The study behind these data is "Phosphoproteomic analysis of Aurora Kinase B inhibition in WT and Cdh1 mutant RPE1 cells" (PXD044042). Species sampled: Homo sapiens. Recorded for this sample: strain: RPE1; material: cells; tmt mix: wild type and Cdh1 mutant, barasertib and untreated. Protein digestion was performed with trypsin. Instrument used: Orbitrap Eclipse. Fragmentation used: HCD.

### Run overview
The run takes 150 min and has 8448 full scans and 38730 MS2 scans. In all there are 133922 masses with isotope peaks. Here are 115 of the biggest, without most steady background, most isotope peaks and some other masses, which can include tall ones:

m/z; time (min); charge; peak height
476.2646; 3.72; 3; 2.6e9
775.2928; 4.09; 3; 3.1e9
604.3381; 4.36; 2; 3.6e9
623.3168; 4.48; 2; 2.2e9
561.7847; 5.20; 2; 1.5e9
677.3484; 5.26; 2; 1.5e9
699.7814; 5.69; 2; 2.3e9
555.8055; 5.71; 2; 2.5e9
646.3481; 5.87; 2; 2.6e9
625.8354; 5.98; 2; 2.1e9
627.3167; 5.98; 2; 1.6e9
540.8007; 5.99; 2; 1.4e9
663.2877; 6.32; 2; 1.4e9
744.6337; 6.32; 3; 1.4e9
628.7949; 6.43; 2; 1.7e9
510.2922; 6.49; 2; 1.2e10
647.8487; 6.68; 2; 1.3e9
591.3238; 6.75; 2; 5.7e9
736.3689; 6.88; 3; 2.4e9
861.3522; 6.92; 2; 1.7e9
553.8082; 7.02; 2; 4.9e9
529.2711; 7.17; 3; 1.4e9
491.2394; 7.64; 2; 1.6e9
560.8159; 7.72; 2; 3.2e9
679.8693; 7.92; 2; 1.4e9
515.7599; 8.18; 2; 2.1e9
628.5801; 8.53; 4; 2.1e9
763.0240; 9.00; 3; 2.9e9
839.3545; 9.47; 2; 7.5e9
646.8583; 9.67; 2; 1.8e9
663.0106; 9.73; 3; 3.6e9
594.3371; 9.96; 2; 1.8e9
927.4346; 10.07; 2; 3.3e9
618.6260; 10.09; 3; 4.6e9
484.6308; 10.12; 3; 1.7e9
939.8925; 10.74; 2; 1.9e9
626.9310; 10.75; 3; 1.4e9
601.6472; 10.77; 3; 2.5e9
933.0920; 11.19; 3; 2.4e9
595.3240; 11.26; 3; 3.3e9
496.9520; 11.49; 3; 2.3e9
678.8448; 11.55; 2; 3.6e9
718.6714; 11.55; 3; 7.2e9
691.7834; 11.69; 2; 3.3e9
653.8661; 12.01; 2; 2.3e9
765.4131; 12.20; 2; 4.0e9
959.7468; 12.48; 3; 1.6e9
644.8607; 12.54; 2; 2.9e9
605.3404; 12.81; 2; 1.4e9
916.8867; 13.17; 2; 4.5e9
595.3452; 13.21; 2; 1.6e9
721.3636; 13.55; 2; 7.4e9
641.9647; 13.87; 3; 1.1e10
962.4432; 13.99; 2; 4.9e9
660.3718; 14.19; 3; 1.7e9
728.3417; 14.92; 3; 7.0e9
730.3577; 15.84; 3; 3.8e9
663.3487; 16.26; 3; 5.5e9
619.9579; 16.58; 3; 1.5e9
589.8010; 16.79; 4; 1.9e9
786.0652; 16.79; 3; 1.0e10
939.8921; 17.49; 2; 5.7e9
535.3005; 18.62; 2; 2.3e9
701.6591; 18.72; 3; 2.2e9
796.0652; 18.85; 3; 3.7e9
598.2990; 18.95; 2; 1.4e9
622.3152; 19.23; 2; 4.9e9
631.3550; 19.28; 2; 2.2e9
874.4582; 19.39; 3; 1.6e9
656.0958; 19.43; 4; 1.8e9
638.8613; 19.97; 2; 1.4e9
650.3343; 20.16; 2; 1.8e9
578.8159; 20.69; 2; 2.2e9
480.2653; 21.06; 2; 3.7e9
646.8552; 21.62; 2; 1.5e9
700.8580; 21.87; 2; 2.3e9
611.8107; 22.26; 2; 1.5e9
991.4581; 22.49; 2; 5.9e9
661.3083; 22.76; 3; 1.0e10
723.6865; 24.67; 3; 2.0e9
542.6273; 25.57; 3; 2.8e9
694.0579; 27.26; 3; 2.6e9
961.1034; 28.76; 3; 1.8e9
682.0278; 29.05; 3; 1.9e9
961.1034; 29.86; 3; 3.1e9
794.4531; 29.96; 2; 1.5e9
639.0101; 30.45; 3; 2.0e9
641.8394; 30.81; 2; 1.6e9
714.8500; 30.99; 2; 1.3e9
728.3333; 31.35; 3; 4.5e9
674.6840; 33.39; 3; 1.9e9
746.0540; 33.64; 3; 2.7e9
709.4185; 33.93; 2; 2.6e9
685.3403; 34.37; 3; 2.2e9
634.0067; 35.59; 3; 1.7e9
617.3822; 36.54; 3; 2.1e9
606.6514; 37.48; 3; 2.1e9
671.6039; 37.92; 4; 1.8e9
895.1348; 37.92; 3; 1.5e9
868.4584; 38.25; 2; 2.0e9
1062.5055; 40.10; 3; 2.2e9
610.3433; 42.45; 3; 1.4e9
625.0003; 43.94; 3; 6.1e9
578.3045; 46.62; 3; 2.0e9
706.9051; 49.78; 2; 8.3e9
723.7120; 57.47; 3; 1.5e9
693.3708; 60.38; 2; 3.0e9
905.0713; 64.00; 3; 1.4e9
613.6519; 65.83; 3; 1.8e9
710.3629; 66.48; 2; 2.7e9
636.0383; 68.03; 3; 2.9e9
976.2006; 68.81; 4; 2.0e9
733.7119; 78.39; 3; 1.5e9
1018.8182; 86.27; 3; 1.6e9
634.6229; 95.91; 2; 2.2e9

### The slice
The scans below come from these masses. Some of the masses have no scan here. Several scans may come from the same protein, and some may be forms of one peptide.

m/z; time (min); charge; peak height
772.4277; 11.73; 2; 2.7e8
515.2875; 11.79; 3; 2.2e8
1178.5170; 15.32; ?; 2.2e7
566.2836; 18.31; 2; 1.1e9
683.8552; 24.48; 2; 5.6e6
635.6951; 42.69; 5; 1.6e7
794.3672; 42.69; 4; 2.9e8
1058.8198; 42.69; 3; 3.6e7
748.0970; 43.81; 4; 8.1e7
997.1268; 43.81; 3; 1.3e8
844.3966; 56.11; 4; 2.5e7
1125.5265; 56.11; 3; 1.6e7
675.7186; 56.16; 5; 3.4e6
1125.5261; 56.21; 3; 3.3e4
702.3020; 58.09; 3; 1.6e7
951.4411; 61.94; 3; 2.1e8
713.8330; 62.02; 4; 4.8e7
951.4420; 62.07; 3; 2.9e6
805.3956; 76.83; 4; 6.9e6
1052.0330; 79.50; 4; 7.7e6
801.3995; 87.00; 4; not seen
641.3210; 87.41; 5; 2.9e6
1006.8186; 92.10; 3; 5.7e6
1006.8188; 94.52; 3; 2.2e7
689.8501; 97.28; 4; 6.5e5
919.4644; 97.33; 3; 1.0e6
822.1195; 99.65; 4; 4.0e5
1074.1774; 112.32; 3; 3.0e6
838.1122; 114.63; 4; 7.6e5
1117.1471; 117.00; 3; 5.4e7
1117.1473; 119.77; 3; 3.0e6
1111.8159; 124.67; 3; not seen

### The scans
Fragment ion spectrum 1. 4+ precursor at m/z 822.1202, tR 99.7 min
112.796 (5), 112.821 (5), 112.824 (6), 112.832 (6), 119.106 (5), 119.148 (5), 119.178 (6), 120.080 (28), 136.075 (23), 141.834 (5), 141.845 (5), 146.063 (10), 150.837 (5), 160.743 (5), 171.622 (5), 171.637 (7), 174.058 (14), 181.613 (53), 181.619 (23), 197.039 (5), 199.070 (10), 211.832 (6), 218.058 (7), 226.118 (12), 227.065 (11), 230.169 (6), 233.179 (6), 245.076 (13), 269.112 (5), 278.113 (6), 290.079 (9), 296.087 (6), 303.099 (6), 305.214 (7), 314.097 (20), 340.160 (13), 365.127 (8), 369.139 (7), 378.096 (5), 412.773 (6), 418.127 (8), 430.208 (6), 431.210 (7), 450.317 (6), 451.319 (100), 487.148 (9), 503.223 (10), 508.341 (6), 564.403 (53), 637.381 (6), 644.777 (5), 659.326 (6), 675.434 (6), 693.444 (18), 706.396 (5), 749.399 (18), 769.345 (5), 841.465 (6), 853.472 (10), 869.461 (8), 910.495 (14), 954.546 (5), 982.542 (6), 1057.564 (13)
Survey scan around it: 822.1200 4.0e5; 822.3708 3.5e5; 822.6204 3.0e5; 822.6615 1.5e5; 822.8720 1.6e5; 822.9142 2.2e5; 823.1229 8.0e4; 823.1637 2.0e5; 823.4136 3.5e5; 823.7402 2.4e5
Identified fragments: imm F (120.080), imm Y (136.075), a1 (146.063), b1 (174.058), internal GC(cam) (218.058), internal PQ (226.118), internal ED-H2O (227.065), internal ED (245.076), internal NY (278.113), internal C(cam)E (290.079), b2 (303.099), tag ion (305.214), internal PQN (340.160), internal FGC(cam) (365.127), internal DM(ox)D (378.096), b3 (418.127), y1 (451.319), b4-H2O (487.148), internal PQNY (503.223), y2 (564.403), y3-H2O (675.434), y3 (693.444), internal PLRPQN (706.396), y4 (853.472), y5 (910.495), y6 (1057.564)
What it could be:
  (ac)-MEDSMDM(ox)DM(ox)SPLRPQNYLFGC(cam)ELK(tmtpro) (speculative, 35%)
  (ac)-MEDSM(ox)DMDM(ox)SPLRPQNYLFGC(cam)ELK(tmtpro) (speculative, 25%)
  (ac)-MEDSM(ox)DM(ox)DMSPLRPQNYLFGC(cam)ELK(tmtpro) (speculative, 25%)
The site of the modification is ambiguous.

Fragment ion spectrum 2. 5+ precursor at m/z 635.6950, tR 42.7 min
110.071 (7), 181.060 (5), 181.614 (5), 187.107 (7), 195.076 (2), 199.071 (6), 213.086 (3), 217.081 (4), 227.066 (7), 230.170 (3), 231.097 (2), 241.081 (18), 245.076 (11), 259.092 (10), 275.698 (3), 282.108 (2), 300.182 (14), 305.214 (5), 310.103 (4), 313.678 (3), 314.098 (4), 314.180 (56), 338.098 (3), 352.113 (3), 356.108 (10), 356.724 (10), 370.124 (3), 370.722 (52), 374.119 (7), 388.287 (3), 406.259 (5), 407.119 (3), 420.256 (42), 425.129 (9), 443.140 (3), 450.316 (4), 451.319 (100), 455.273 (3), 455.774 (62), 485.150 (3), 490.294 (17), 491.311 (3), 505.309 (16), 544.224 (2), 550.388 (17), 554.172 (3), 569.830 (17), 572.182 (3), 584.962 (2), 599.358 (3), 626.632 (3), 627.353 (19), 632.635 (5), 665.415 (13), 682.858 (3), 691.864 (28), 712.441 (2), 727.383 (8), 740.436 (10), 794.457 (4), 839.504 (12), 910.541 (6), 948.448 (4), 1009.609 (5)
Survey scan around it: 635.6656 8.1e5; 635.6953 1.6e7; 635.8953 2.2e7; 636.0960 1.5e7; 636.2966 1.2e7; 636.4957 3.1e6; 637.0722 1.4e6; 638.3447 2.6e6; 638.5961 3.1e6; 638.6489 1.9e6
Identified fragments: imm H (110.071), internal ED-CO (217.081), internal ED-H2O (227.066), internal EE-CO (231.097), internal EE-H2O (241.081), internal ED (245.076), internal EE (259.092), y2^2 (275.698), tag ion (305.214), b3^2 (314.180), internal EED-H2O (356.108), b4^2 (370.722), internal EED (374.119), b5^2 (420.256), y1 (451.319), b6^2 (455.774), b2 (490.294), b7^2 (505.309), y2 (550.388), b8^2 (569.830), a3 (599.358), b3 (627.353), y3 (665.415), b10-H2O^2 (682.858), b10^2 (691.864), a4 (712.441), b11^2 (727.383), b4 (740.436), y4 (794.457), b5 (839.504), b6 (910.541), b15-H3PO4^2 (948.448), b7 (1009.609)
What it could be:
  (tmtpro)-GQHLVAVEEDAES(ph)EDEEEEDVK(tmtpro) (firm, 99%)

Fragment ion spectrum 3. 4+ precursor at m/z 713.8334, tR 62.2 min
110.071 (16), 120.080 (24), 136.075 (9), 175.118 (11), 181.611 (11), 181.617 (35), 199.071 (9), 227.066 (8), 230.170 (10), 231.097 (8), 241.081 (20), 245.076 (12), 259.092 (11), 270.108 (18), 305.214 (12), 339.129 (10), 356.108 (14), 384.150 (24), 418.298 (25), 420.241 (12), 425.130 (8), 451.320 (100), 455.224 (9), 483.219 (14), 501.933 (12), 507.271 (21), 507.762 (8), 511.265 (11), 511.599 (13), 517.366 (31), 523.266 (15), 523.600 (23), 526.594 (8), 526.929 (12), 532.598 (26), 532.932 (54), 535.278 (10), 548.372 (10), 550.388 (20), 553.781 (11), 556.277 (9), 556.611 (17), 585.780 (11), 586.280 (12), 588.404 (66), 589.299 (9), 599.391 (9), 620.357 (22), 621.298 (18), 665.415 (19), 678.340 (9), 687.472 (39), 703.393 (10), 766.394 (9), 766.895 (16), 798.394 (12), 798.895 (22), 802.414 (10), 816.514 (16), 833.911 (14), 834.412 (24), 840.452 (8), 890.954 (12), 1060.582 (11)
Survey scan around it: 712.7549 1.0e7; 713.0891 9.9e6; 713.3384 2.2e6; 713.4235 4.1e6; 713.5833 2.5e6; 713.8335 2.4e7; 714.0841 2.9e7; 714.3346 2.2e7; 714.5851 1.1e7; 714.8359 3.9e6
Against scan 2, this peptide measures about 322.13 Da lighter. Shared peaks include scan 2's y1, y2 and y3. Moved by the same mass: scan 2's b4 to 418.298 (b1 here), b5 to 517.366 (b2 here), b6 to 588.404 (b3 here), b7 to 687.472 (b4 here).
Identified fragments: tag ion (305.214), b1 (418.298), y1 (451.320), b2 (517.366), y2 (550.388), b3 (588.404), y3 (665.415), b4 (687.472), b5 (816.514), b7 (1060.582)
What it could be:
  (tmtpro)-LVAVEEDAES(ph)EDEEEEDVK(tmtpro) (firm, 99%)

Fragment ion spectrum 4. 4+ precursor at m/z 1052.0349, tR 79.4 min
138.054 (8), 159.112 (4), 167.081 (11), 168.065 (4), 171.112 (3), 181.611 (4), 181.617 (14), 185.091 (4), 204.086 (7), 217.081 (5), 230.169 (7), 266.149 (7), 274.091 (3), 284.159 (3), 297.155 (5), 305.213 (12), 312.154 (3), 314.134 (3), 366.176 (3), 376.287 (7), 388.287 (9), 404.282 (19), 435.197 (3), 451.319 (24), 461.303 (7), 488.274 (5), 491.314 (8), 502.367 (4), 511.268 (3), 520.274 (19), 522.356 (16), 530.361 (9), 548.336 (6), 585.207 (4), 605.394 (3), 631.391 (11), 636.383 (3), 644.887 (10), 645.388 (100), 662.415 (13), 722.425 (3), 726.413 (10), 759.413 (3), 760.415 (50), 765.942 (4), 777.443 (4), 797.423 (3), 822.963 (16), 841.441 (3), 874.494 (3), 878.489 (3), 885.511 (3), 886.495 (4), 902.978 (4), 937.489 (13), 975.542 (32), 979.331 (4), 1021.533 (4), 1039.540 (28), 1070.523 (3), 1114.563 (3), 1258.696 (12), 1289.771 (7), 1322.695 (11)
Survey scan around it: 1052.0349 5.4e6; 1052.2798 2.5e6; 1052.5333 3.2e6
Identified fragments: internal PS-H2O (167.081), internal PS (185.091), internal SE (217.081), internal VPS-H2O (266.149), internal VPS (284.159), internal PAQ (297.155), tag ion (305.213), internal PTN(deam) (314.134), a1 (376.287), b1 (404.282), y1 (451.319), y7-CH4SO^2 (488.274), b2 (491.314), internal PK(tmtpro)-CO (502.367), y7-H2O^2 (511.268), y7^2 (520.274), y2 (522.356), internal PK(tmtpro) (530.361), b3 (548.336), y3-CH4SO (605.394), b7-H2O^2 (636.383), b4 (645.388), y4-CH4SO (662.415), b9^2 (722.425), y4 (726.413), b5 (760.415), b10^2 (765.942), y5-CH4SO (777.443), b11^2 (822.963), y5 (841.441), y6-CH4SO (878.489), internal PK(tmtpro)PGSN (885.511), b12^2 (902.978), b13-H3PO4^2 (937.489), y7-CH4SO (975.542), y7-H2O (1021.533), y7 (1039.540), b15^2 (1070.523), y10-CH4SO (1258.696), b7 (1289.771), y10 (1322.695)
What it could be:
  (tmtpro)-VSGPDPK(tmtpro)PGSNC(cam)S(ph)PAQSVLSEVPSVPTN(deam)GM(ox)AK(tmtpro) at M+1 (good, 90%)

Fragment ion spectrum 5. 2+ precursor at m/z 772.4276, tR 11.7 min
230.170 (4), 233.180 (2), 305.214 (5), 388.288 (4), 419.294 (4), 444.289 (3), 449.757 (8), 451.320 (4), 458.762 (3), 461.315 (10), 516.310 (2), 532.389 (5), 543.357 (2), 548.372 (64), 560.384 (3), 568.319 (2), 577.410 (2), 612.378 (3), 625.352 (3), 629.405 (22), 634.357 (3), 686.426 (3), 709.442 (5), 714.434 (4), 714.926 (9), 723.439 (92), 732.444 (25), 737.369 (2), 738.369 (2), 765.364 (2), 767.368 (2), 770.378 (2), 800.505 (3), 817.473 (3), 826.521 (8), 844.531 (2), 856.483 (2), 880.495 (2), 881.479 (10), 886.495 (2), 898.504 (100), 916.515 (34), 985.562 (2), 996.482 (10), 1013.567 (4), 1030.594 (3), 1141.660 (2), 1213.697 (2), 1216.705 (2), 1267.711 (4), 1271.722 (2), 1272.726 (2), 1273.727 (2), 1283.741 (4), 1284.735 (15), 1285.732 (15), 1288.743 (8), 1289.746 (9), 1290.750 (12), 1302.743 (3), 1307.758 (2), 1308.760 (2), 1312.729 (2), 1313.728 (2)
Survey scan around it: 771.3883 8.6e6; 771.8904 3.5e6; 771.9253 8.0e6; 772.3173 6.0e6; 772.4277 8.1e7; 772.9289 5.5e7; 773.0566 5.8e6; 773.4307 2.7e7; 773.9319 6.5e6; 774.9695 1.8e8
Identified fragments: tag ion (305.214), b6-H3PO4^2 (449.757), y1 (451.320), b1 (461.315), a2 (532.389), b2-NH3 (543.357), y2 (548.372), b2 (560.384), b3-H3PO4 (629.405), b4-H3PO4 (686.426), precursor-H3PO4^2 (723.439), y5 (817.473), y6-H3PO4 (886.495), b6-H3PO4 (898.504), y7-H3PO4 (985.562), b6 (996.482)
What it could be:
  (tmtpro)-RVS(ph)GPDPK(tmtpro) (firm, 99%)

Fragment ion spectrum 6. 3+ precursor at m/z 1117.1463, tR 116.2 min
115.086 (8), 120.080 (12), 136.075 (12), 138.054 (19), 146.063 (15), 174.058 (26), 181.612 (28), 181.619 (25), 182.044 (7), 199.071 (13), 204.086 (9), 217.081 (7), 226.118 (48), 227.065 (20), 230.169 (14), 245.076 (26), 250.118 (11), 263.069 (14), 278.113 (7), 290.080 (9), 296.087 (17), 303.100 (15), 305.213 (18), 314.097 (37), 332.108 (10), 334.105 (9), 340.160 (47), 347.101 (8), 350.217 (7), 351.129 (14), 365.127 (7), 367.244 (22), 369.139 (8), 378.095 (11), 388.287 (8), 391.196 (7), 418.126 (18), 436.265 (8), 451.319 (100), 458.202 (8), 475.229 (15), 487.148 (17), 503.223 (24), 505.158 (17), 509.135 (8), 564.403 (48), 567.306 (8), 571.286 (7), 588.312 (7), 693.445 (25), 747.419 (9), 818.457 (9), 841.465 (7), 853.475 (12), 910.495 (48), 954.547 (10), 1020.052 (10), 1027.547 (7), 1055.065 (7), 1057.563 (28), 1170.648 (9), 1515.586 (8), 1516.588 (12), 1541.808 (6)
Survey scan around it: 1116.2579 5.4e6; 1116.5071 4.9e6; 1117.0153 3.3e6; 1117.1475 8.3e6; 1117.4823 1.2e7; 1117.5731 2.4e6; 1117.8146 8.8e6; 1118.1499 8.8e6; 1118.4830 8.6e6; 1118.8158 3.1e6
Identified fragments: imm F (120.080), imm Y (136.075), a1 (146.063), b1 (174.058), b2 (303.100), tag ion (305.213), internal EDS-H2O (314.097), internal EDS (332.108), internal DSM (334.105), internal PQN (340.160), internal GC(cam)E (347.101), internal FGC(cam) (365.127), internal PLR (367.244), internal NYL (391.196), b3 (418.126), y1 (451.319), b4-H2O (487.148), internal PQNY (503.223), b4 (505.158), internal DMDM(ox) (509.135), y2 (564.403), y3 (693.445), y4 (853.475), y5 (910.495), y14^2 (1020.052), y6 (1057.563), y7 (1170.648)
What it could be:
  (ac)-MEDSMDMDM(ox)S(ph)PLRPQNYLFGC(cam)ELK(tmtpro) (tentative, 40%)
  (ac)-MEDSMDM(ox)DMS(ph)PLRPQNYLFGC(cam)ELK(tmtpro) (tentative, 40%)
  (ac)-MEDSM(ox)DMDMS(ph)PLRPQNYLFGC(cam)ELK(tmtpro) (speculative, 15%)
The site of the modification is ambiguous.

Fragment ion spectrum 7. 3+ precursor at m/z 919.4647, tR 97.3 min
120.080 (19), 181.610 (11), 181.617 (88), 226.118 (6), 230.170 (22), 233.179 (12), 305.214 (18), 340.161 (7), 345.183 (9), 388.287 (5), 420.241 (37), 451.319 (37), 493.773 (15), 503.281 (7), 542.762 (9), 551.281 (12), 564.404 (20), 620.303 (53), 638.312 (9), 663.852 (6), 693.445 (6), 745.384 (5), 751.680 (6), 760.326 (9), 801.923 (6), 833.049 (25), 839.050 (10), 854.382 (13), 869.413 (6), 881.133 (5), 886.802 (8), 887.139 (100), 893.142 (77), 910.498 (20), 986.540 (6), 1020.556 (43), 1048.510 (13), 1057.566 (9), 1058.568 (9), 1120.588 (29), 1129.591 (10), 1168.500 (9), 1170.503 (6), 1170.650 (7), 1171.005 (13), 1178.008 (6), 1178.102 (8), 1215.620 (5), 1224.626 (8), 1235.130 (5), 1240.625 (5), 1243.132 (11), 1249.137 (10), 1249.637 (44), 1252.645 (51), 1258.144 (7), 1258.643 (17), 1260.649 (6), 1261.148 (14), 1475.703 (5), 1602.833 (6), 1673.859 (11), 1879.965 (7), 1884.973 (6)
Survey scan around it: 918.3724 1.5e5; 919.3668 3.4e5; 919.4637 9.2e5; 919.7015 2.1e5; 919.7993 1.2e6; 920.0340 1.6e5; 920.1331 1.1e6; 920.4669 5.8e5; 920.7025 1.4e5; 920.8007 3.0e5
Identified fragments: imm F (120.080), tag ion (305.214), internal PQN (340.161), b1 (420.241), y1 (451.319), b6-H3PO4^2 (493.773), b6^2 (542.762), b2 (551.281), y2 (564.404), b3-H3PO4 (620.303), y3 (693.445), precursor-H3PO4^3 (886.802), y5 (910.498), b6-H3PO4 (986.540), y6 (1057.566), y6 13C (1058.568), y7 (1170.650)
What it could be:
  (tmtpro)-DMS(ph)PLRPQNYLFGC(cam)ELK(tmtpro) (firm, 99%)

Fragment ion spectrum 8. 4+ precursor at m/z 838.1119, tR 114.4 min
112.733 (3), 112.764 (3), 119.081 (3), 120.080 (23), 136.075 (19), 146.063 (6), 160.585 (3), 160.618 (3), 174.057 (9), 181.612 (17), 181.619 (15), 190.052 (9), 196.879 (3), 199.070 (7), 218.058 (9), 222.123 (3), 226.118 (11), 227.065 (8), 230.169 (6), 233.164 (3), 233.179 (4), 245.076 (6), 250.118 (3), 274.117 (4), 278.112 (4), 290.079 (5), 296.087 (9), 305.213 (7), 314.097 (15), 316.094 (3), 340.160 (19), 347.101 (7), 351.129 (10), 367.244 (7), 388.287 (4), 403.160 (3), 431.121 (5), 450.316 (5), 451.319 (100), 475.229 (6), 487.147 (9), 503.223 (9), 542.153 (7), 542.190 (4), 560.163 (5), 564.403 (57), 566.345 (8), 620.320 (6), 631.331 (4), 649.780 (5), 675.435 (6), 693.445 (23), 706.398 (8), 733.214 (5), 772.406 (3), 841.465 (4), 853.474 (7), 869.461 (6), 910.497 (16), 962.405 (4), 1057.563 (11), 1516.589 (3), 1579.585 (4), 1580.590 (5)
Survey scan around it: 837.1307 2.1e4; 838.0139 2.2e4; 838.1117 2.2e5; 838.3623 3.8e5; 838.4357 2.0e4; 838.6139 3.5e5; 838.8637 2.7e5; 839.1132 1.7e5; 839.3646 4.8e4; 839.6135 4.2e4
Identified fragments: imm F (120.080), imm Y (136.075), a1 (146.063), b1 (174.057), internal GC(cam) (218.058), internal PQ (226.118), internal ED-H2O (227.065), internal ED (245.076), internal NY-CO (250.118), internal NY (278.112), internal C(cam)E (290.079), tag ion (305.213), internal PQN (340.160), internal GC(cam)E (347.101), internal PLR (367.244), internal C(cam)EL (403.160), y1 (451.319), b4-H3PO4 (487.147), internal PQNY (503.223), y2 (564.403), y3-H2O (675.435), y3 (693.445), internal PLRPQN (706.398), b6-H3PO4 (733.214), y4 (853.474), y5 (910.497), y6 (1057.563), b13-H3PO4 (1579.585), b13-H3PO4 13C (1580.590)
What it could be:
  (ac)-MEDS(ph)MDMDM(ox)SPLRPQNYLFGC(cam)ELK(tmtpro) (tentative, 45%)
  (ac)-MEDS(ph)MDM(ox)DMSPLRPQNYLFGC(cam)ELK(tmtpro) (tentative, 40%)
  (ac)-MEDSM(ox)DMDMS(ph)PLRPQNYLFGC(cam)ELK(tmtpro) (speculative, 5%)
  something unlisted (speculative, 10%)
The site of the modification is ambiguous.

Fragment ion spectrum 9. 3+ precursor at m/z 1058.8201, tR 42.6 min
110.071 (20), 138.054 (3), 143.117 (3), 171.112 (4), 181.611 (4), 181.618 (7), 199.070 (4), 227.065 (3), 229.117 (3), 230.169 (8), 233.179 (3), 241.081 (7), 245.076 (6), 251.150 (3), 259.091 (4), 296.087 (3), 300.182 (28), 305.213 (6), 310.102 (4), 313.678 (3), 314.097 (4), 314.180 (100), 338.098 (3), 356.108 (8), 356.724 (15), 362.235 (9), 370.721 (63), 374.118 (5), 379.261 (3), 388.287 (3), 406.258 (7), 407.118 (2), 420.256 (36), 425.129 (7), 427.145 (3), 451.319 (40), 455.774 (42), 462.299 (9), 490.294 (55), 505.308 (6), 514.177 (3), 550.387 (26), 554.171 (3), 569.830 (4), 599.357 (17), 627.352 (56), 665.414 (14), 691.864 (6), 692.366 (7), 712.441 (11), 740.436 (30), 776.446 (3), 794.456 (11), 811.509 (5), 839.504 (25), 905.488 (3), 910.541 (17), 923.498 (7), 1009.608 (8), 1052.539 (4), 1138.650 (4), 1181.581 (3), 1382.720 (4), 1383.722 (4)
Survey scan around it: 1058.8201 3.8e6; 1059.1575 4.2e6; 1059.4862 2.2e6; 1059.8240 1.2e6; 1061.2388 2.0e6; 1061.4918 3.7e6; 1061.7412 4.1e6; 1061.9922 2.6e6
The same neutral mass as scan 2, in a different charge state and at about the same time. The peaks in common include that scan's b7, b7^2, b8^2, b10^2, y1, y2, y3 and y4.
Identified fragments: imm H (110.071), internal VA-CO (143.117), internal VA (171.112), internal ED-H2O (227.065), internal VE (229.117), internal EE-H2O (241.081), internal ED (245.076), internal HL (251.150), internal EE (259.091), tag ion (305.213), b3^2 (314.180), internal EED-H2O (356.108), b1 (362.235), b4^2 (370.721), internal EED (374.118), b5^2 (420.256), y1 (451.319), b6^2 (455.774), a2 (462.299), b2 (490.294), b7^2 (505.308), y2 (550.387), b8^2 (569.830), a3 (599.357), b3 (627.352), y3 (665.414), b10^2 (691.864), b10^2 13C (692.366), a4 (712.441), b4 (740.436), y4-H2O (776.446), y4 (794.456), a5 (811.509), b5 (839.504), y5-H2O (905.488), b6 (910.541), y5 (923.498), b7 (1009.608), y6 (1052.539), b8 (1138.650), y7 (1181.581), b10 (1382.720), b10 13C (1383.722)
What it could be:
  (tmtpro)-GQHLVAVEEDAES(ph)EDEEEEDVK(tmtpro) (firm, 99%)

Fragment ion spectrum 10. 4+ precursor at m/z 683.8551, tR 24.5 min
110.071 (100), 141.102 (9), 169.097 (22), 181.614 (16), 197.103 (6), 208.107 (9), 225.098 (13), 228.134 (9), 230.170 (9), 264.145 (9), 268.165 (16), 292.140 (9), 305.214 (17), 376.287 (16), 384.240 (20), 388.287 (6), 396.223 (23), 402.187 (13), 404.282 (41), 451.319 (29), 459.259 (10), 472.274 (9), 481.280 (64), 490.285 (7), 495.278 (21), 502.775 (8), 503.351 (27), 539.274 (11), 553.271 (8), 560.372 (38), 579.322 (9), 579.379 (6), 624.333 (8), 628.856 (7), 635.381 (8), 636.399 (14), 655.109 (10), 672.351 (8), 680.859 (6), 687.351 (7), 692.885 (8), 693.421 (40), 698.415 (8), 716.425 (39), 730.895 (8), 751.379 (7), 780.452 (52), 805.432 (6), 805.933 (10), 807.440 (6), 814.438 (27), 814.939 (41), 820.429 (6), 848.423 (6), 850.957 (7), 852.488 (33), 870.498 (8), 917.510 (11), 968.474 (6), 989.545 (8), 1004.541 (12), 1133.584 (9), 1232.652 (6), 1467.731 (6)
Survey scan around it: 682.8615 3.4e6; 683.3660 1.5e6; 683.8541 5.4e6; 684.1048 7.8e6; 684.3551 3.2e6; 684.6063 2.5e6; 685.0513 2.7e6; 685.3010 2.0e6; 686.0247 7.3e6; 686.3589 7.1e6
Identified fragments: imm H (110.071), internal PA-CO (141.102), internal PA (169.097), internal SH-CO (197.103), internal SH (225.098), internal VQ (228.134), internal PAV (268.165), internal PGH (292.140), tag ion (305.214), a1 (376.287), internal PAVQ (396.223), b1 (404.282), y1 (451.319), y6^2 (459.259), y7^2 (502.775), b2 (503.351), b8^2 (553.271), b3 (560.372), y2 (579.379), internal PAVQVE (624.333), y3 (636.399), y10-NH3^2 (672.351), y10^2 (680.859), y4 (693.421), b5-H3PO4 (716.425), y5 (780.452), y13-H2O^2 (805.432), y13-H2O^2 13C (805.933), y13^2 (814.438), y13^2 13C (814.939), b7-H3PO4 (870.498), y6 (917.510), b7 (968.474), y7 (1004.541), y8 (1133.584), y9 (1232.652)
What it could be:
  (tmtpro)-VVGSS(ph)PGHPAVQVESHSGGQK(tmtpro) (fair, 80%)
  (tmtpro)-VVGS(ph)SPGHPAVQVESHSGGQK(tmtpro) (speculative, 15%)
The site of the modification is ambiguous.

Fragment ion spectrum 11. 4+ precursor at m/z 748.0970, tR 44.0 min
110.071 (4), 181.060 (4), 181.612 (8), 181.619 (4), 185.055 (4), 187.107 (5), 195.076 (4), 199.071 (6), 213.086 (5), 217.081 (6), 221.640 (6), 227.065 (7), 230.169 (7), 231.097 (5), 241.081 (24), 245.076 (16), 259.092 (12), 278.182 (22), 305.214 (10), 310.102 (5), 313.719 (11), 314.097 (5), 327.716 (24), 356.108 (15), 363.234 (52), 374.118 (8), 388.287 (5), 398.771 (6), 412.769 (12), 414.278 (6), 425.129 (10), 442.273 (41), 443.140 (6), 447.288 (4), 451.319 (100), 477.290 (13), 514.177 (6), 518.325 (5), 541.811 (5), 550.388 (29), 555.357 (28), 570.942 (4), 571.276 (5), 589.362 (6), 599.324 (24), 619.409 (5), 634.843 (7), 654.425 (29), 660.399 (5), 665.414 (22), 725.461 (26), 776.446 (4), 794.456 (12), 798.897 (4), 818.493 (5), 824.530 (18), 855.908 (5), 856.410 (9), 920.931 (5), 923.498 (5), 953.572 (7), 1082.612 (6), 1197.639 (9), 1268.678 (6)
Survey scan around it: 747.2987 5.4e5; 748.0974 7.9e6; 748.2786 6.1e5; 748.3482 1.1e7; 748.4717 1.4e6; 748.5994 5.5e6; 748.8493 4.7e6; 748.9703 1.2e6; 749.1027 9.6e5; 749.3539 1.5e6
Relative to scan 3, this peptide measures about 137.05 Da heavier. Recurring here: that scan's y1, y2 and y3. Shifted by that mass: scan 3's b1 to 555.357 (b2 here), b2 to 654.425 (b3 here), b3 to 725.461 (b4 here), b4 to 824.530 (b5 here), b5 to 953.572 (b6 here).
Identified fragments: imm H (110.071), internal ED-CO (217.081), b1^2 (221.640), internal ED-H2O (227.065), internal EE-CO (231.097), internal EE-H2O (241.081), internal ED (245.076), internal EE (259.092), b2^2 (278.182), tag ion (305.214), b3^2 (327.716), internal EED-H2O (356.108), b4^2 (363.234), internal EED (374.118), b5^2 (412.769), a1 (414.278), b1 (442.273), y1 (451.319), b6^2 (477.290), b7^2 (541.811), y2 (550.388), b2 (555.357), b8^2 (599.324), b9^2 (634.843), b3 (654.425), y3 (665.414), b4 (725.461), y4-H2O (776.446), y4 (794.456), b5 (824.530), b13-H3PO4^2 (855.908), b13-H3PO4^2 13C (856.410), y5 (923.498), b6 (953.572), b7 (1082.612), b8 (1197.639), b9 (1268.678)
What it could be:
  (tmtpro)-HLVAVEEDAES(ph)EDEEEEDVK(tmtpro) (firm, 99%)

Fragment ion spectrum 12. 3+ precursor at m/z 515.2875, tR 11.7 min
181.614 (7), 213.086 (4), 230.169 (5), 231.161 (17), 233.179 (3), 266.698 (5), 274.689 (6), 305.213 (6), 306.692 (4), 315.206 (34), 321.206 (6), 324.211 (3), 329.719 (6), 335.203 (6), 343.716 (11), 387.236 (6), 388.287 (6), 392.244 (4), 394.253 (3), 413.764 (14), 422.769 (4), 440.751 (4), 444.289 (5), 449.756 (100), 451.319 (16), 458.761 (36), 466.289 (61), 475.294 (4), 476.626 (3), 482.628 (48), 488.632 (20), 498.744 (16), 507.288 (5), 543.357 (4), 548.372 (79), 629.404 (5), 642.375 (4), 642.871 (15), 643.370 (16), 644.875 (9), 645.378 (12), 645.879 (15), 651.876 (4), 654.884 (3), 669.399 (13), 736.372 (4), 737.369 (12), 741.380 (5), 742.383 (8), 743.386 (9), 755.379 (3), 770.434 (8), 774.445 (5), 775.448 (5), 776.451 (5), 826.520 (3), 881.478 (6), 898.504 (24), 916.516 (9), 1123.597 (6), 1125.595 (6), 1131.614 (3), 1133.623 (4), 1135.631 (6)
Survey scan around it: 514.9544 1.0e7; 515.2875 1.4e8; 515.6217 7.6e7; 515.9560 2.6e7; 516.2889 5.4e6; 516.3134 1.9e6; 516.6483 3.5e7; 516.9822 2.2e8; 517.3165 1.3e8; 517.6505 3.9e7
Identified fragments: internal PD (213.086), b1^2 (231.161), y2^2 (274.689), tag ion (305.213), b3-H3PO4^2 (315.206), b4-H3PO4^2 (343.716), b5-H3PO4^2 (392.244), b6-H3PO4^2 (449.756), y1 (451.319), precursor-H3PO4^3 (482.628), b6^2 (498.744), b2-NH3 (543.357), y2 (548.372), b3-H3PO4 (629.404), b6-H3PO4 (898.504)
What it could be:
  (tmtpro)-RVS(ph)GPDPK(tmtpro) (firm, 99%)

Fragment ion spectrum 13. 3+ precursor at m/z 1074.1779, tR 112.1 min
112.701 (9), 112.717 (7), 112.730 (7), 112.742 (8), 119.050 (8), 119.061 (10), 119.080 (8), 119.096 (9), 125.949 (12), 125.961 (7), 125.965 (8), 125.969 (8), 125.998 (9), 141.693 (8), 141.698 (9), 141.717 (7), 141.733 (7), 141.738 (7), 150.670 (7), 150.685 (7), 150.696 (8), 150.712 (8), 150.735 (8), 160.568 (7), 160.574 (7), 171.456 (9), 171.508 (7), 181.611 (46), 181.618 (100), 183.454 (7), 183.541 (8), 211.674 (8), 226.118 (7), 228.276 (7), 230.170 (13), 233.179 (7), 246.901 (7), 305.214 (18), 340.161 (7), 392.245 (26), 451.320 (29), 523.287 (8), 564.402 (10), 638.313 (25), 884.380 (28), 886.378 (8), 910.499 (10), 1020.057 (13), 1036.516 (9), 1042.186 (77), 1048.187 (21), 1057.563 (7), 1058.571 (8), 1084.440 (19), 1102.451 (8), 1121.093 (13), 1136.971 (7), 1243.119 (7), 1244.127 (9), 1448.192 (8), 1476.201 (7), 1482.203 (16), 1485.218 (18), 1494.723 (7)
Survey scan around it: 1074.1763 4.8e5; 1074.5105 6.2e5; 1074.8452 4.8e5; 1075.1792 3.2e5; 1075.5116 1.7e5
Against scan 7, this peptide measures about 464.14 Da heavier. Shared peaks include that scan's y1, y2, y5 and y6. Shifted by that mass: scan 7's b1 to 884.380 (b5 here).
Identified fragments: tag ion (305.214), internal PQN (340.161), b1 (392.245), y1 (451.320), b2 (523.287), y2 (564.402), b3 (638.313), b5 (884.380), y5 (910.499), y14^2 (1020.057), y6 (1057.563), y6 13C (1058.571), b7-H3PO4 (1084.440), y18-H3PO4^2 (1243.119)
What it could be:
  (tmtpro)-SMDMDMS(ph)PLRPQNYLFGC(cam)ELK(tmtpro) (good, 90%)

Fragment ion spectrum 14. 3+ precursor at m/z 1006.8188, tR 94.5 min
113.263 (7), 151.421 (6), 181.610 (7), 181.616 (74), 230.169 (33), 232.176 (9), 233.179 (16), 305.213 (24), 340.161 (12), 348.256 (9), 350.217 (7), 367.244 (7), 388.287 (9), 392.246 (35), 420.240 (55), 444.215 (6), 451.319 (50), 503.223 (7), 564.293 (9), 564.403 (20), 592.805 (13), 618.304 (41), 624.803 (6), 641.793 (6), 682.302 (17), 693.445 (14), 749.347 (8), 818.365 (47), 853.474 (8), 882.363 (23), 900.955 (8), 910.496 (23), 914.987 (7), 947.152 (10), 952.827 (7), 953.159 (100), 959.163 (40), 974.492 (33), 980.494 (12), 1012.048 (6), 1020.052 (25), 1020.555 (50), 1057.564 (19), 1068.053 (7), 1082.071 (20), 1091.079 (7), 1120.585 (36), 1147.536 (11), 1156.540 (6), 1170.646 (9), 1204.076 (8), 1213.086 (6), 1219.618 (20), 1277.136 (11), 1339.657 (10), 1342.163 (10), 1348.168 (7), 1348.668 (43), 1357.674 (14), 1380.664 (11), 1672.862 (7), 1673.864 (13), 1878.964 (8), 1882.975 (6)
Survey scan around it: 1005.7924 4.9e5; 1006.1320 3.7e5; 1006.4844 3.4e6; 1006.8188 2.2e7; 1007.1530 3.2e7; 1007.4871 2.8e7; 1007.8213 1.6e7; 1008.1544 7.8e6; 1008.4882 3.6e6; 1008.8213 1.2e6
Against scan 13, this peptide measures about 202.08 Da lighter. The peaks in common include that scan's y1, y2, y5, y6 and y14^2. Moved by the same mass: that scan's b5 to 682.302 (b3 here).
Identified fragments: tag ion (305.213), internal PQN (340.161), internal PLR (367.244), a1 (392.246), b1 (420.240), y1 (451.319), internal PQNY (503.223), y2 (564.403), b3-CH4SO (618.304), b8-H3PO4^2 (624.803), b3 (682.302), y3 (693.445), b4-CH4SO (749.347), y4 (853.474), b5-H3PO4 (882.363), y5 (910.496), y12^2 (914.987), y14^2 (1020.052), y14^2 13C (1020.555), y6 (1057.564), y7 (1170.646), y11 (1672.862), y11 13C (1673.864)
What it could be:
  (tmtpro)-DM(ox)DMS(ph)PLRPQNYLFGC(cam)ELK(tmtpro) (firm, 98%)

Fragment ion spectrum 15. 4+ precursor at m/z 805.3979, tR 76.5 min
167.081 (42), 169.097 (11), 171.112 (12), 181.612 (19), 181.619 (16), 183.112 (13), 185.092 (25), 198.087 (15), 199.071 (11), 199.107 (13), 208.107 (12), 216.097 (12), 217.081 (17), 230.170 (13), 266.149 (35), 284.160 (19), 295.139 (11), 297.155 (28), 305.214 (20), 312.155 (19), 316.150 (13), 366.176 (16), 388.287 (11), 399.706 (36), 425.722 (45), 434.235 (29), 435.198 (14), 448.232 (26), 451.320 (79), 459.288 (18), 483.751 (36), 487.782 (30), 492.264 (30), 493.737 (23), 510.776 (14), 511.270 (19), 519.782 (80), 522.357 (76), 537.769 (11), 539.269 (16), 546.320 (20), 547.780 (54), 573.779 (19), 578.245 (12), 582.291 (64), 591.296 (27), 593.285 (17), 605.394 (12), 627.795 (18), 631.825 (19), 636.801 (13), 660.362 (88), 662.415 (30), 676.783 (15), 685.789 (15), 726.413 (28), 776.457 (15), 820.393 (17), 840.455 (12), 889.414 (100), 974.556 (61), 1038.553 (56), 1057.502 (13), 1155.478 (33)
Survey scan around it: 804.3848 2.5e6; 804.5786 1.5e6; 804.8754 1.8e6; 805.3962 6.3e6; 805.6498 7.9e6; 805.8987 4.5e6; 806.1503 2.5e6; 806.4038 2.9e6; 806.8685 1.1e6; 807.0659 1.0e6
Identified fragments: internal VPS-H2O (266.149), internal VPS (284.160), internal PAQ (297.155), tag ion (305.214), internal SEV (316.150), y1 (451.320), b2 (459.288), y7-CH4SO^2 (487.782), y7-H2O^2 (510.776), y7-NH3^2 (511.270), y7^2 (519.782), y2 (522.357), b3 (546.320), y3-CH4SO (605.394), b4 (660.362), y4-CH4SO (662.415), y4 (726.413), y5-CH4SO (776.457), b5 (820.393), y5 (840.455), b6-H3PO4 (889.414), y7-CH4SO (974.556), y7 (1038.553), b8-H3PO4 (1057.502), b8 (1155.478)
What it could be:
  (tmtpro)-PGSNC(cam)S(ph)PAQSVLSEVPSVPTNGM(ox)AK(tmtpro) (good, 90%)

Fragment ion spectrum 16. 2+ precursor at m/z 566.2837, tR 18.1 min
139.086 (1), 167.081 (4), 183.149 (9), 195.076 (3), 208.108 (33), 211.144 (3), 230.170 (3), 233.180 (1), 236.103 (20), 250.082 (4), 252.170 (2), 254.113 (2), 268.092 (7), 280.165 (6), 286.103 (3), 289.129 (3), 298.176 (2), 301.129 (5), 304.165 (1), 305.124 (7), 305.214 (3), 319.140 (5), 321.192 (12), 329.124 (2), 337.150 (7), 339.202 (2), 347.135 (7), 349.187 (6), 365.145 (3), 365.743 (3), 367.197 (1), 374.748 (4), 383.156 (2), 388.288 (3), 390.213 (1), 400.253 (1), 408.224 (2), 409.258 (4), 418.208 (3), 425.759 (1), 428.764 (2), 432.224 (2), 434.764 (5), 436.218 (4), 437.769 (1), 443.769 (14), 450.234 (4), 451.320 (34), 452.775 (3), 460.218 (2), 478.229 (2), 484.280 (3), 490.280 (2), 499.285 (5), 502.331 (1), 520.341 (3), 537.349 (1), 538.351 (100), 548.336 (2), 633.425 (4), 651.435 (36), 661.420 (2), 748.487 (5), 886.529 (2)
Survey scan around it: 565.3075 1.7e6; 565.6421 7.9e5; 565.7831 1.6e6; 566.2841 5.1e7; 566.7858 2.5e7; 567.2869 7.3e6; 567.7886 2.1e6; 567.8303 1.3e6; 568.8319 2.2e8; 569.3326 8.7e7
Identified fragments: internal PL-CO (183.149), internal PL (211.144), internal PLS-H2O (280.165), b3-H3PO4 (286.103), internal PLS (298.176), tag ion (305.214), y4-H2O^2 (365.743), y4^2 (374.748), b4-H3PO4 (383.156), y5-H3PO4^2 (409.258), y1 (451.320), y6-H3PO4^2 (452.775), y2-H2O (520.341), y2 (538.351), y3-H2O (633.425), y3 (651.435), y4 (748.487)
What it could be:
  (ac)-SSS(ph)PLSK(tmtpro) (good, 95%)

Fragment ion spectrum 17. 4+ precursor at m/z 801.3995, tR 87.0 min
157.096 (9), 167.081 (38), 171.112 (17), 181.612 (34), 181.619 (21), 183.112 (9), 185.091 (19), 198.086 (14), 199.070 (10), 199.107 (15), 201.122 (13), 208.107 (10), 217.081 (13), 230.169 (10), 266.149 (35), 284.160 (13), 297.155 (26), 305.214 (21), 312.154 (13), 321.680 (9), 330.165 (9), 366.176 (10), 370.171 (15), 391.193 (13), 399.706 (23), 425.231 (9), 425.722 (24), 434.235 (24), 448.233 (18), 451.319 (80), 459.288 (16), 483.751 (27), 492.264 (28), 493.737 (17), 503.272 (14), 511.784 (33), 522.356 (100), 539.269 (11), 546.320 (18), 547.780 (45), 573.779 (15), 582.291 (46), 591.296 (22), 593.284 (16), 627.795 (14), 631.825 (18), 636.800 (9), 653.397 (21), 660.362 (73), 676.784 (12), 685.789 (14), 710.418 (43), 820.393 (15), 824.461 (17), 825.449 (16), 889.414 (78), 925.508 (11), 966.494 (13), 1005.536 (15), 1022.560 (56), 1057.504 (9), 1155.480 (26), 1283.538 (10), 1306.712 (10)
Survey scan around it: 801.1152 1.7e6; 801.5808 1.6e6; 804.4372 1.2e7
Against scan 15, this peptide measures about 15.99 Da lighter. Shared peaks include scan 15's b2, b3, b4, b5, b8, y1 and y2. Moved by the same mass, divided by the ion's charge: that scan's y4 to 710.418, y5 to 824.461, y7 to 1022.560, y7^2 to 511.784.
Identified fragments: internal PS-CO (157.096), internal PS-H2O (167.081), internal PT-CO (171.112), internal LS-H2O (183.112), internal PS (185.091), internal SE-H2O (199.070), internal PT (199.107), internal LS (201.122), internal SE (217.081), internal VPS-H2O (266.149), internal VPS (284.160), internal PAQ (297.155), tag ion (305.214), internal LSE-H2O (312.154), internal LSE (330.165), internal PTNG (370.171), y1 (451.319), b2 (459.288), y7-NH3^2 (503.272), y7^2 (511.784), y2 (522.356), b3 (546.320), y3 (653.397), b4 (660.362), y4 (710.418), b5 (820.393), y5 (824.461), b6-H3PO4 (889.414), y6 (925.508), y7-NH3 (1005.536), y7 (1022.560), b8-H3PO4 (1057.504), b8 (1155.480), b9 (1283.538)
What it could be:
  (tmtpro)-PGSNC(cam)S(ph)PAQSVLSEVPSVPTNGMAK(tmtpro) (firm, 99%)

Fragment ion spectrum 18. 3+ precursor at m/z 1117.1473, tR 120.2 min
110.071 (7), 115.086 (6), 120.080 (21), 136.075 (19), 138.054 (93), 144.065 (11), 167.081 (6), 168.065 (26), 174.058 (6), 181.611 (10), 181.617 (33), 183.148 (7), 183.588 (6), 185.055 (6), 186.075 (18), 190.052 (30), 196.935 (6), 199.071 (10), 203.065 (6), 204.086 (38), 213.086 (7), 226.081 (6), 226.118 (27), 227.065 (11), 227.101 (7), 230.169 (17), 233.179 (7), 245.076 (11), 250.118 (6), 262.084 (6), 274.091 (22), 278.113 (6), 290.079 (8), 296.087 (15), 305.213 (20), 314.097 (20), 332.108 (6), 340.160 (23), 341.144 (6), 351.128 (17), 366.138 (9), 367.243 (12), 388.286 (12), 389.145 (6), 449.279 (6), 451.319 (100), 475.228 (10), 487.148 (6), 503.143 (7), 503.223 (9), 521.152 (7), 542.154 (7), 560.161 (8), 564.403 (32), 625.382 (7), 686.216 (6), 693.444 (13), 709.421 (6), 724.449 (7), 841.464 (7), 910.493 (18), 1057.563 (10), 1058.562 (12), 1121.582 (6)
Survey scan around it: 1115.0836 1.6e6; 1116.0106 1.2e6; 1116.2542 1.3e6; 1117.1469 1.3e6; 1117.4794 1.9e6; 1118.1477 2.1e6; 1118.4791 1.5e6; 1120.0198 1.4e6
Compared with scan 14, this peptide measures about 330.99 Da heavier. Shared peaks include that scan's y1, y2, y3, y5 and y6.
Identified fragments: imm F (120.080), imm Y (136.075), b1 (190.052), tag ion (305.213), internal EDS-H2O (314.097), internal EDS (332.108), internal PQN (340.160), internal PLR (367.243), y1 (451.319), b4-H2O (503.143), internal PQNY (503.223), b4 (521.152), y2 (564.403), y3 (693.444), y5 (910.493), y6 (1057.563), y6 13C (1058.562)
What it could be:
  (ac)-M(ox)EDSMDMDMS(ph)PLRPQNYLFGC(cam)ELK(tmtpro) (tentative, 60%)
  (ac)-M(ox)EDSMDMDMSPLRPQNY(ph)LFGC(cam)ELK(tmtpro) (speculative, 15%)
  (ac)-MEDSMDMDM(ox)S(ph)PLRPQNYLFGC(cam)ELK(tmtpro) (speculative, 5%)
  (ac)-MEDSMDM(ox)DMS(ph)PLRPQNYLFGC(cam)ELK(tmtpro) (speculative, 5%)
  something unlisted (speculative, 15%)
The site of the modification is ambiguous.

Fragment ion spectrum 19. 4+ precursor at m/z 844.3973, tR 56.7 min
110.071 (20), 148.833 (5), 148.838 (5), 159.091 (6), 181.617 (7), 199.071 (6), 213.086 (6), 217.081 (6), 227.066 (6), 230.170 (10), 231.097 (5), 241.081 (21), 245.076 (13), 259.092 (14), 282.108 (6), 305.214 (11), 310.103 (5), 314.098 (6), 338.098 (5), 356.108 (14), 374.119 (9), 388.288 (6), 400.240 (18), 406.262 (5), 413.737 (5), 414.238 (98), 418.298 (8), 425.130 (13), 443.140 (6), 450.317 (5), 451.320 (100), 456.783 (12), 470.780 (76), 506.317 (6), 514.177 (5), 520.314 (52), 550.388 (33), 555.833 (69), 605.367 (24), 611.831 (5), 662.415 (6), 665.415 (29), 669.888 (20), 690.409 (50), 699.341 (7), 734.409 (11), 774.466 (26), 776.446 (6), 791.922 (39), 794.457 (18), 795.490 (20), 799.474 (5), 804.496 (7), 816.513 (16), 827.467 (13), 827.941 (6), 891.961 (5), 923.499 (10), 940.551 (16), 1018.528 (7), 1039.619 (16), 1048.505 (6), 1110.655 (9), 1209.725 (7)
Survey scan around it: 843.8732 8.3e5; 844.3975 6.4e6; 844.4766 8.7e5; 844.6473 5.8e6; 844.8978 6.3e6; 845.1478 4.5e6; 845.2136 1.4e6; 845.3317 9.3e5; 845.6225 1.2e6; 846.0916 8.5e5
Against scan 2, the neutral mass is about 200.12 Da heavier. Shared peaks include that scan's y1, y2, y3 and y4. Moved by the same mass, divided by the ion's charge: scan 2's b2 to 690.409 (b4 here), b3 to 827.467 (b5 here), b3^2 to 414.238 (b5^2 here), b4 to 940.551 (b6 here), b4^2 to 470.780 (b6^2 here).
Identified fragments: imm H (110.071), internal ED-CO (217.081), internal ED-H2O (227.066), internal EE-CO (231.097), internal EE-H2O (241.081), internal ED (245.076), internal EE (259.092), tag ion (305.214), internal EED-H2O (356.108), internal EED (374.119), b5^2 (414.238), b1 (418.298), y1 (451.320), b6^2 (470.780), b7^2 (520.314), y2 (550.388), b8^2 (555.833), b9^2 (605.367), a4 (662.415), y3 (665.415), b10^2 (669.888), b4 (690.409), b11^2 (734.409), y4-H2O (776.446), b12^2 (791.922), y4 (794.457), a5 (799.474), b5 (827.467), b14^2 (891.961), y5 (923.499), b6 (940.551), b7 (1039.619), b17-H3PO4^2 (1048.505), b8 (1110.655), b9 (1209.725)
What it could be:
  (tmtpro)-ISGQHLVAVEEDAES(ph)EDEEEEDVK(tmtpro) (firm, 99%)

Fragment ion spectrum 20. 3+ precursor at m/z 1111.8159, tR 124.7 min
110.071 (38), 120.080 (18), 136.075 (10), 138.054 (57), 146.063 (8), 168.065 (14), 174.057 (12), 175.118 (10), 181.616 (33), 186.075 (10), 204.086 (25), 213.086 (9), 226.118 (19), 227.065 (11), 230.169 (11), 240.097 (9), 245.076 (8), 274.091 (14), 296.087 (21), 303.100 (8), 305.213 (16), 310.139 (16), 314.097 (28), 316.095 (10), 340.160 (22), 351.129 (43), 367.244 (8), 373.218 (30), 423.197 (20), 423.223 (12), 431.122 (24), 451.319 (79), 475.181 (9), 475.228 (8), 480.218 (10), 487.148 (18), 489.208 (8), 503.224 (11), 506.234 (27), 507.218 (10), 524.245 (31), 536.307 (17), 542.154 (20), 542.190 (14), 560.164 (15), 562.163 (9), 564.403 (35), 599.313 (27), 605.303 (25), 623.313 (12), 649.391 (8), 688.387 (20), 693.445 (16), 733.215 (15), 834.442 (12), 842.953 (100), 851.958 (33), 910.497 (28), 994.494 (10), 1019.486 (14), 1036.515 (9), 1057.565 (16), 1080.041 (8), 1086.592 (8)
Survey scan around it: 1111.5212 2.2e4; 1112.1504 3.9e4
Relative to scan 13, the neutral mass is about 112.91 Da heavier. The peaks in common include scan 13's y1, y2, y5 and y6.
Identified fragments: imm F (120.080), imm Y (136.075), a1 (146.063), b1 (174.057), b2 (303.100), tag ion (305.213), internal PQN (340.160), internal PLR (367.244), y1 (451.319), b4-H3PO4 (487.148), internal PQNY (503.224), y2 (564.403), y3 (693.445), b6-H3PO4 (733.215), y5 (910.497), y6 (1057.565)
What it could be:
  (ac)-MEDS(ph)MDMDMSPLRPQNYLFGC(cam)ELK(tmtpro) (fair, 70%)
  (ac)-MEDSMDMDMS(ph)PLRPQNYLFGC(cam)ELK(tmtpro) (speculative, 20%)
The site of the modification is ambiguous.

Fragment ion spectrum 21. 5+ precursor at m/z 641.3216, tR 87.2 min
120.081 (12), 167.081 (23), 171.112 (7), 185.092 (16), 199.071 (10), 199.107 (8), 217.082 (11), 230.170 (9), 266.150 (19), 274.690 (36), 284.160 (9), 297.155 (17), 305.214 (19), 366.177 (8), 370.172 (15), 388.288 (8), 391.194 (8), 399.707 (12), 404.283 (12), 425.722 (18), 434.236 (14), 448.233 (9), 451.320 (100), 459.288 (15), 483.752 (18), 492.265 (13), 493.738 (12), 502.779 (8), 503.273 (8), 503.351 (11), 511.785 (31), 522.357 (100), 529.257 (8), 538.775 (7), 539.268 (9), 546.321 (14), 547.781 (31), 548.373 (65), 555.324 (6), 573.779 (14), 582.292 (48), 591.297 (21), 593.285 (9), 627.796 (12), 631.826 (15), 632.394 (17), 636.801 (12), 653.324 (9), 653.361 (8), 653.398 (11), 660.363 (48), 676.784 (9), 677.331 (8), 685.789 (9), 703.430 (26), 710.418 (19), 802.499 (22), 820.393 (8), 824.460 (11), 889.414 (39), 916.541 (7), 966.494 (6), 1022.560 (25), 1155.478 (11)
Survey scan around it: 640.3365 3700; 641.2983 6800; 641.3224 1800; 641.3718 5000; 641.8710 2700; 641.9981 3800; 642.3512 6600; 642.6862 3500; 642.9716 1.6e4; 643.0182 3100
The same neutral mass as scan 17, at another charge and at about the same time. Recurring here: that scan's b8, y1, y2, y3, y4, y5, y7 and y7^2.
Identified fragments: internal VPS-H2O (266.150), internal VPS (284.160), internal PAQ (297.155), tag ion (305.214), internal PTNG (370.172), y1 (451.320), b2 (459.288), y7-H2O^2 (502.779), y7-NH3^2 (503.273), y7^2 (511.785), y2 (522.357), b3 (546.321), y10^2 (653.361), y3 (653.398), b4 (660.363), y4 (710.418), b5 (820.393), y5 (824.460), b6-H3PO4 (889.414), y7 (1022.560), b8 (1155.478)
What it could be:
  (tmtpro)-PGSNC(cam)S(ph)PAQSVLSEVPSVPTNGMAK(tmtpro) (firm, 99%)

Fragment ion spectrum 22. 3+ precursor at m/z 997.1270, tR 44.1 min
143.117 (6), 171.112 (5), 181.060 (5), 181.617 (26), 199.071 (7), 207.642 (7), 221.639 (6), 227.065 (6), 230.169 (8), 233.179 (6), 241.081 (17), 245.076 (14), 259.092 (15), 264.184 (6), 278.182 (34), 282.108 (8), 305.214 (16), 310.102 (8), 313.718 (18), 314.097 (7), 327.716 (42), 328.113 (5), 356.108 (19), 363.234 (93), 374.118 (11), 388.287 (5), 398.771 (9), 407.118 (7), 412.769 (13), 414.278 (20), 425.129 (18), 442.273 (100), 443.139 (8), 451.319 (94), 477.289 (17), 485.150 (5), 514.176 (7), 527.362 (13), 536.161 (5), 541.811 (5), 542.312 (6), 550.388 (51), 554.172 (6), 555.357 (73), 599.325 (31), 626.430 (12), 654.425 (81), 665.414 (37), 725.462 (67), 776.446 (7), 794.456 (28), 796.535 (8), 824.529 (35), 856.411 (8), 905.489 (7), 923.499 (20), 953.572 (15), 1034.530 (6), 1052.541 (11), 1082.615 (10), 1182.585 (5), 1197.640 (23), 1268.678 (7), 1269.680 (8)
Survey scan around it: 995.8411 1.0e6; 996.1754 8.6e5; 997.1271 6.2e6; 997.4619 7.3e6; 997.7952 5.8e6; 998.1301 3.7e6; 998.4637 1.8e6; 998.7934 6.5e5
The same neutral mass as scan 11, in a different charge state and at about the same time. The peaks in common include scan 11's b8, b8^2, b9, y1, y2, y3, y4 and y5.
Identified fragments: internal VA-CO (143.117), internal VA (171.112), b1^2 (221.639), internal ED-H2O (227.065), internal EE-H2O (241.081), internal ED (245.076), internal EE (259.092), b2^2 (278.182), tag ion (305.214), b3^2 (327.716), internal EED-H2O (356.108), b4^2 (363.234), internal EED (374.118), b5^2 (412.769), a1 (414.278), b1 (442.273), y1 (451.319), b6^2 (477.289), a2 (527.362), b7^2 (541.811), b7^2 13C (542.312), y2 (550.388), b2 (555.357), b8^2 (599.325), a3 (626.430), b3 (654.425), y3 (665.414), b4 (725.462), y4-H2O (776.446), y4 (794.456), a5 (796.535), b5 (824.529), y5-H2O (905.489), y5 (923.499), b6 (953.572), y6-H2O (1034.530), y6 (1052.541), b7 (1082.615), b8 (1197.640), b9 (1268.678), b9 13C (1269.680)
What it could be:
  (tmtpro)-HLVAVEEDAES(ph)EDEEEEDVK(tmtpro) (firm, 99%)

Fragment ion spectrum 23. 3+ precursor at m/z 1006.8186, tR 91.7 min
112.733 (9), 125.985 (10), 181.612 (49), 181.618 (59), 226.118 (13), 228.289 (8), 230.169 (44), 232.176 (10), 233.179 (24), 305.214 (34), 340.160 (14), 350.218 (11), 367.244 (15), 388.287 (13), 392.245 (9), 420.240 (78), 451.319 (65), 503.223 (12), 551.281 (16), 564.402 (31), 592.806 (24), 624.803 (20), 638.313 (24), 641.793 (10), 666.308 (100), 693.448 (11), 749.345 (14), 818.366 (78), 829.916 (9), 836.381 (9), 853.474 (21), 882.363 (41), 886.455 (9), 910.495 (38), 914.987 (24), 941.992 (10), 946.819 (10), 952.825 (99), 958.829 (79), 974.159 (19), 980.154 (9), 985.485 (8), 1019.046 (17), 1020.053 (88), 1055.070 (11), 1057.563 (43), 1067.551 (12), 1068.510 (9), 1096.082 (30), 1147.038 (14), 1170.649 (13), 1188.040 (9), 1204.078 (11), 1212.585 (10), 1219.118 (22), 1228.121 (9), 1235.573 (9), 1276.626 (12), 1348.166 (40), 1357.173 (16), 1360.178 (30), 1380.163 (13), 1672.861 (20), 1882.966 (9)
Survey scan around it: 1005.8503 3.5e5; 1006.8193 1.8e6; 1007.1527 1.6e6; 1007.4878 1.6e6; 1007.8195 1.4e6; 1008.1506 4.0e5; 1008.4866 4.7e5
The same precursor as scan 14, but 3 min earlier. A modification may sit on another residue here, which would move the fragments between the two sites. The peaks in common include that scan's y3, y4, y5, y6, y7, y11, y12^2 and y14^2.
Identified fragments: internal PQ (226.118), tag ion (305.214), internal PQN (340.160), internal PLR (367.244), a1 (392.245), b1 (420.240), y1 (451.319), internal PQNY (503.223), b2 (551.281), y2 (564.402), b8-H3PO4^2 (624.803), a3 (638.313), b3 (666.308), y3 (693.448), b4-CH4SO (749.345), y4 (853.474), b5-H3PO4 (882.363), y5 (910.495), y12^2 (914.987), precursor-H3PO4^3 (974.159), precursor-CH4SO^3 (985.485), y14^2 (1020.053), y6 (1057.563), y7 (1170.649), b18-H3PO4^2 (1235.573), y11 (1672.861)
What it could be:
  (tmtpro)-DMDM(ox)S(ph)PLRPQNYLFGC(cam)ELK(tmtpro) (firm, 99%)

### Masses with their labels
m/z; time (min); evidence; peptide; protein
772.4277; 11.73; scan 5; (tmtpro)-RVS(ph)GPDPK(tmtpro); UBA1
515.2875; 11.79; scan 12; (tmtpro)-RVS(ph)GPDPK(tmtpro); UBA1
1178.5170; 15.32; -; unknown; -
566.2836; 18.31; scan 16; (ac)-SSS(ph)PLSK(tmtpro); UBA1 (or a close relative)
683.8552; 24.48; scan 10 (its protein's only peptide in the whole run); (tmtpro)-VVGSS(ph)PGHPAVQVESHSGGQK(tmtpro) (site uncertain); BICRAL (rests on one peptide)
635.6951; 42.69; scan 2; (tmtpro)-GQHLVAVEEDAES(ph)EDEEEEDVK(tmtpro); NPM1
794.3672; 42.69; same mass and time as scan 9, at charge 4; (tmtpro)-GQHLVAVEEDAES(ph)EDEEEEDVK(tmtpro); NPM1
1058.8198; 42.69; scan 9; (tmtpro)-GQHLVAVEEDAES(ph)EDEEEEDVK(tmtpro); NPM1
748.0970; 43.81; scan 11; (tmtpro)-HLVAVEEDAES(ph)EDEEEEDVK(tmtpro); NPM1
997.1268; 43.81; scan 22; (tmtpro)-HLVAVEEDAES(ph)EDEEEEDVK(tmtpro); NPM1
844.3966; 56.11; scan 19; (tmtpro)-ISGQHLVAVEEDAES(ph)EDEEEEDVK(tmtpro); NPM1
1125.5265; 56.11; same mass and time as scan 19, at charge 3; (tmtpro)-ISGQHLVAVEEDAES(ph)EDEEEEDVK(tmtpro); NPM1
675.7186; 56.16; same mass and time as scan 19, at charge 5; (tmtpro)-ISGQHLVAVEEDAES(ph)EDEEEEDVK(tmtpro); NPM1
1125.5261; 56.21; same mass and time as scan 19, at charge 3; (tmtpro)-ISGQHLVAVEEDAES(ph)EDEEEEDVK(tmtpro); NPM1
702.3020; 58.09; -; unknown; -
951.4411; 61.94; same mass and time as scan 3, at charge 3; (tmtpro)-LVAVEEDAES(ph)EDEEEEDVK(tmtpro); NPM1
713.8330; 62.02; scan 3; (tmtpro)-LVAVEEDAES(ph)EDEEEEDVK(tmtpro); NPM1
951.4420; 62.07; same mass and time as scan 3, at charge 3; (tmtpro)-LVAVEEDAES(ph)EDEEEEDVK(tmtpro); NPM1
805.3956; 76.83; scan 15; (tmtpro)-PGSNC(cam)S(ph)PAQSVLSEVPSVPTNGM(ox)AK(tmtpro); UBA1
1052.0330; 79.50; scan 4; (tmtpro)-VSGPDPK(tmtpro)PGSNC(cam)S(ph)PAQSVLSEVPSVPTN(deam)GM(ox)AK(tmtpro) at M+1; UBA1
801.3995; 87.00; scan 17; (tmtpro)-PGSNC(cam)S(ph)PAQSVLSEVPSVPTNGMAK(tmtpro); UBA1
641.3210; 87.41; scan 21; (tmtpro)-PGSNC(cam)S(ph)PAQSVLSEVPSVPTNGMAK(tmtpro); UBA1
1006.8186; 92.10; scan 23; (tmtpro)-DMDM(ox)S(ph)PLRPQNYLFGC(cam)ELK(tmtpro); NPM1
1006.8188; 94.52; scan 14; (tmtpro)-DM(ox)DMS(ph)PLRPQNYLFGC(cam)ELK(tmtpro); NPM1
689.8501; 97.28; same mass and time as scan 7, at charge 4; (tmtpro)-DMS(ph)PLRPQNYLFGC(cam)ELK(tmtpro); NPM1
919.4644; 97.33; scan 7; (tmtpro)-DMS(ph)PLRPQNYLFGC(cam)ELK(tmtpro); NPM1
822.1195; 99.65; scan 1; (ac)-MEDSMDM(ox)DM(ox)SPLRPQNYLFGC(cam)ELK(tmtpro) (site uncertain); NPM1
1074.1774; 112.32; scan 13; (tmtpro)-SMDMDMS(ph)PLRPQNYLFGC(cam)ELK(tmtpro); NPM1
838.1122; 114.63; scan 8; (ac)-MEDS(ph)MDMDM(ox)SPLRPQNYLFGC(cam)ELK(tmtpro) (site uncertain); NPM1
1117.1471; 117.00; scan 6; (ac)-MEDSMDMDM(ox)S(ph)PLRPQNYLFGC(cam)ELK(tmtpro) (site uncertain); NPM1
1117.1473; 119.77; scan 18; (ac)-M(ox)EDSMDMDMS(ph)PLRPQNYLFGC(cam)ELK(tmtpro) (site uncertain); NPM1
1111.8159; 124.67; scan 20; (ac)-MEDS(ph)MDMDMSPLRPQNYLFGC(cam)ELK(tmtpro) (site uncertain); NPM1

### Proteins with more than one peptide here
- Scans 1, 2, 3, 6, 7, 8, 9, 11, 13, 14, 18, 19, 20, 22 and 23: 8 peptides of Nucleophosmin (NPM1, P06748). These scans cover residues 1-24 and 111-134 of its 294 residues.
- Scans 4, 5, 12, 15, 16, 17 and 21: 4 peptides of Ubiquitin-like modifier-activating enzyme 1 (UBA1, P22314). These scans cover residues 2-8 and 11-43 of its 1058 residues. 1 of the peptides could also come from a close relative.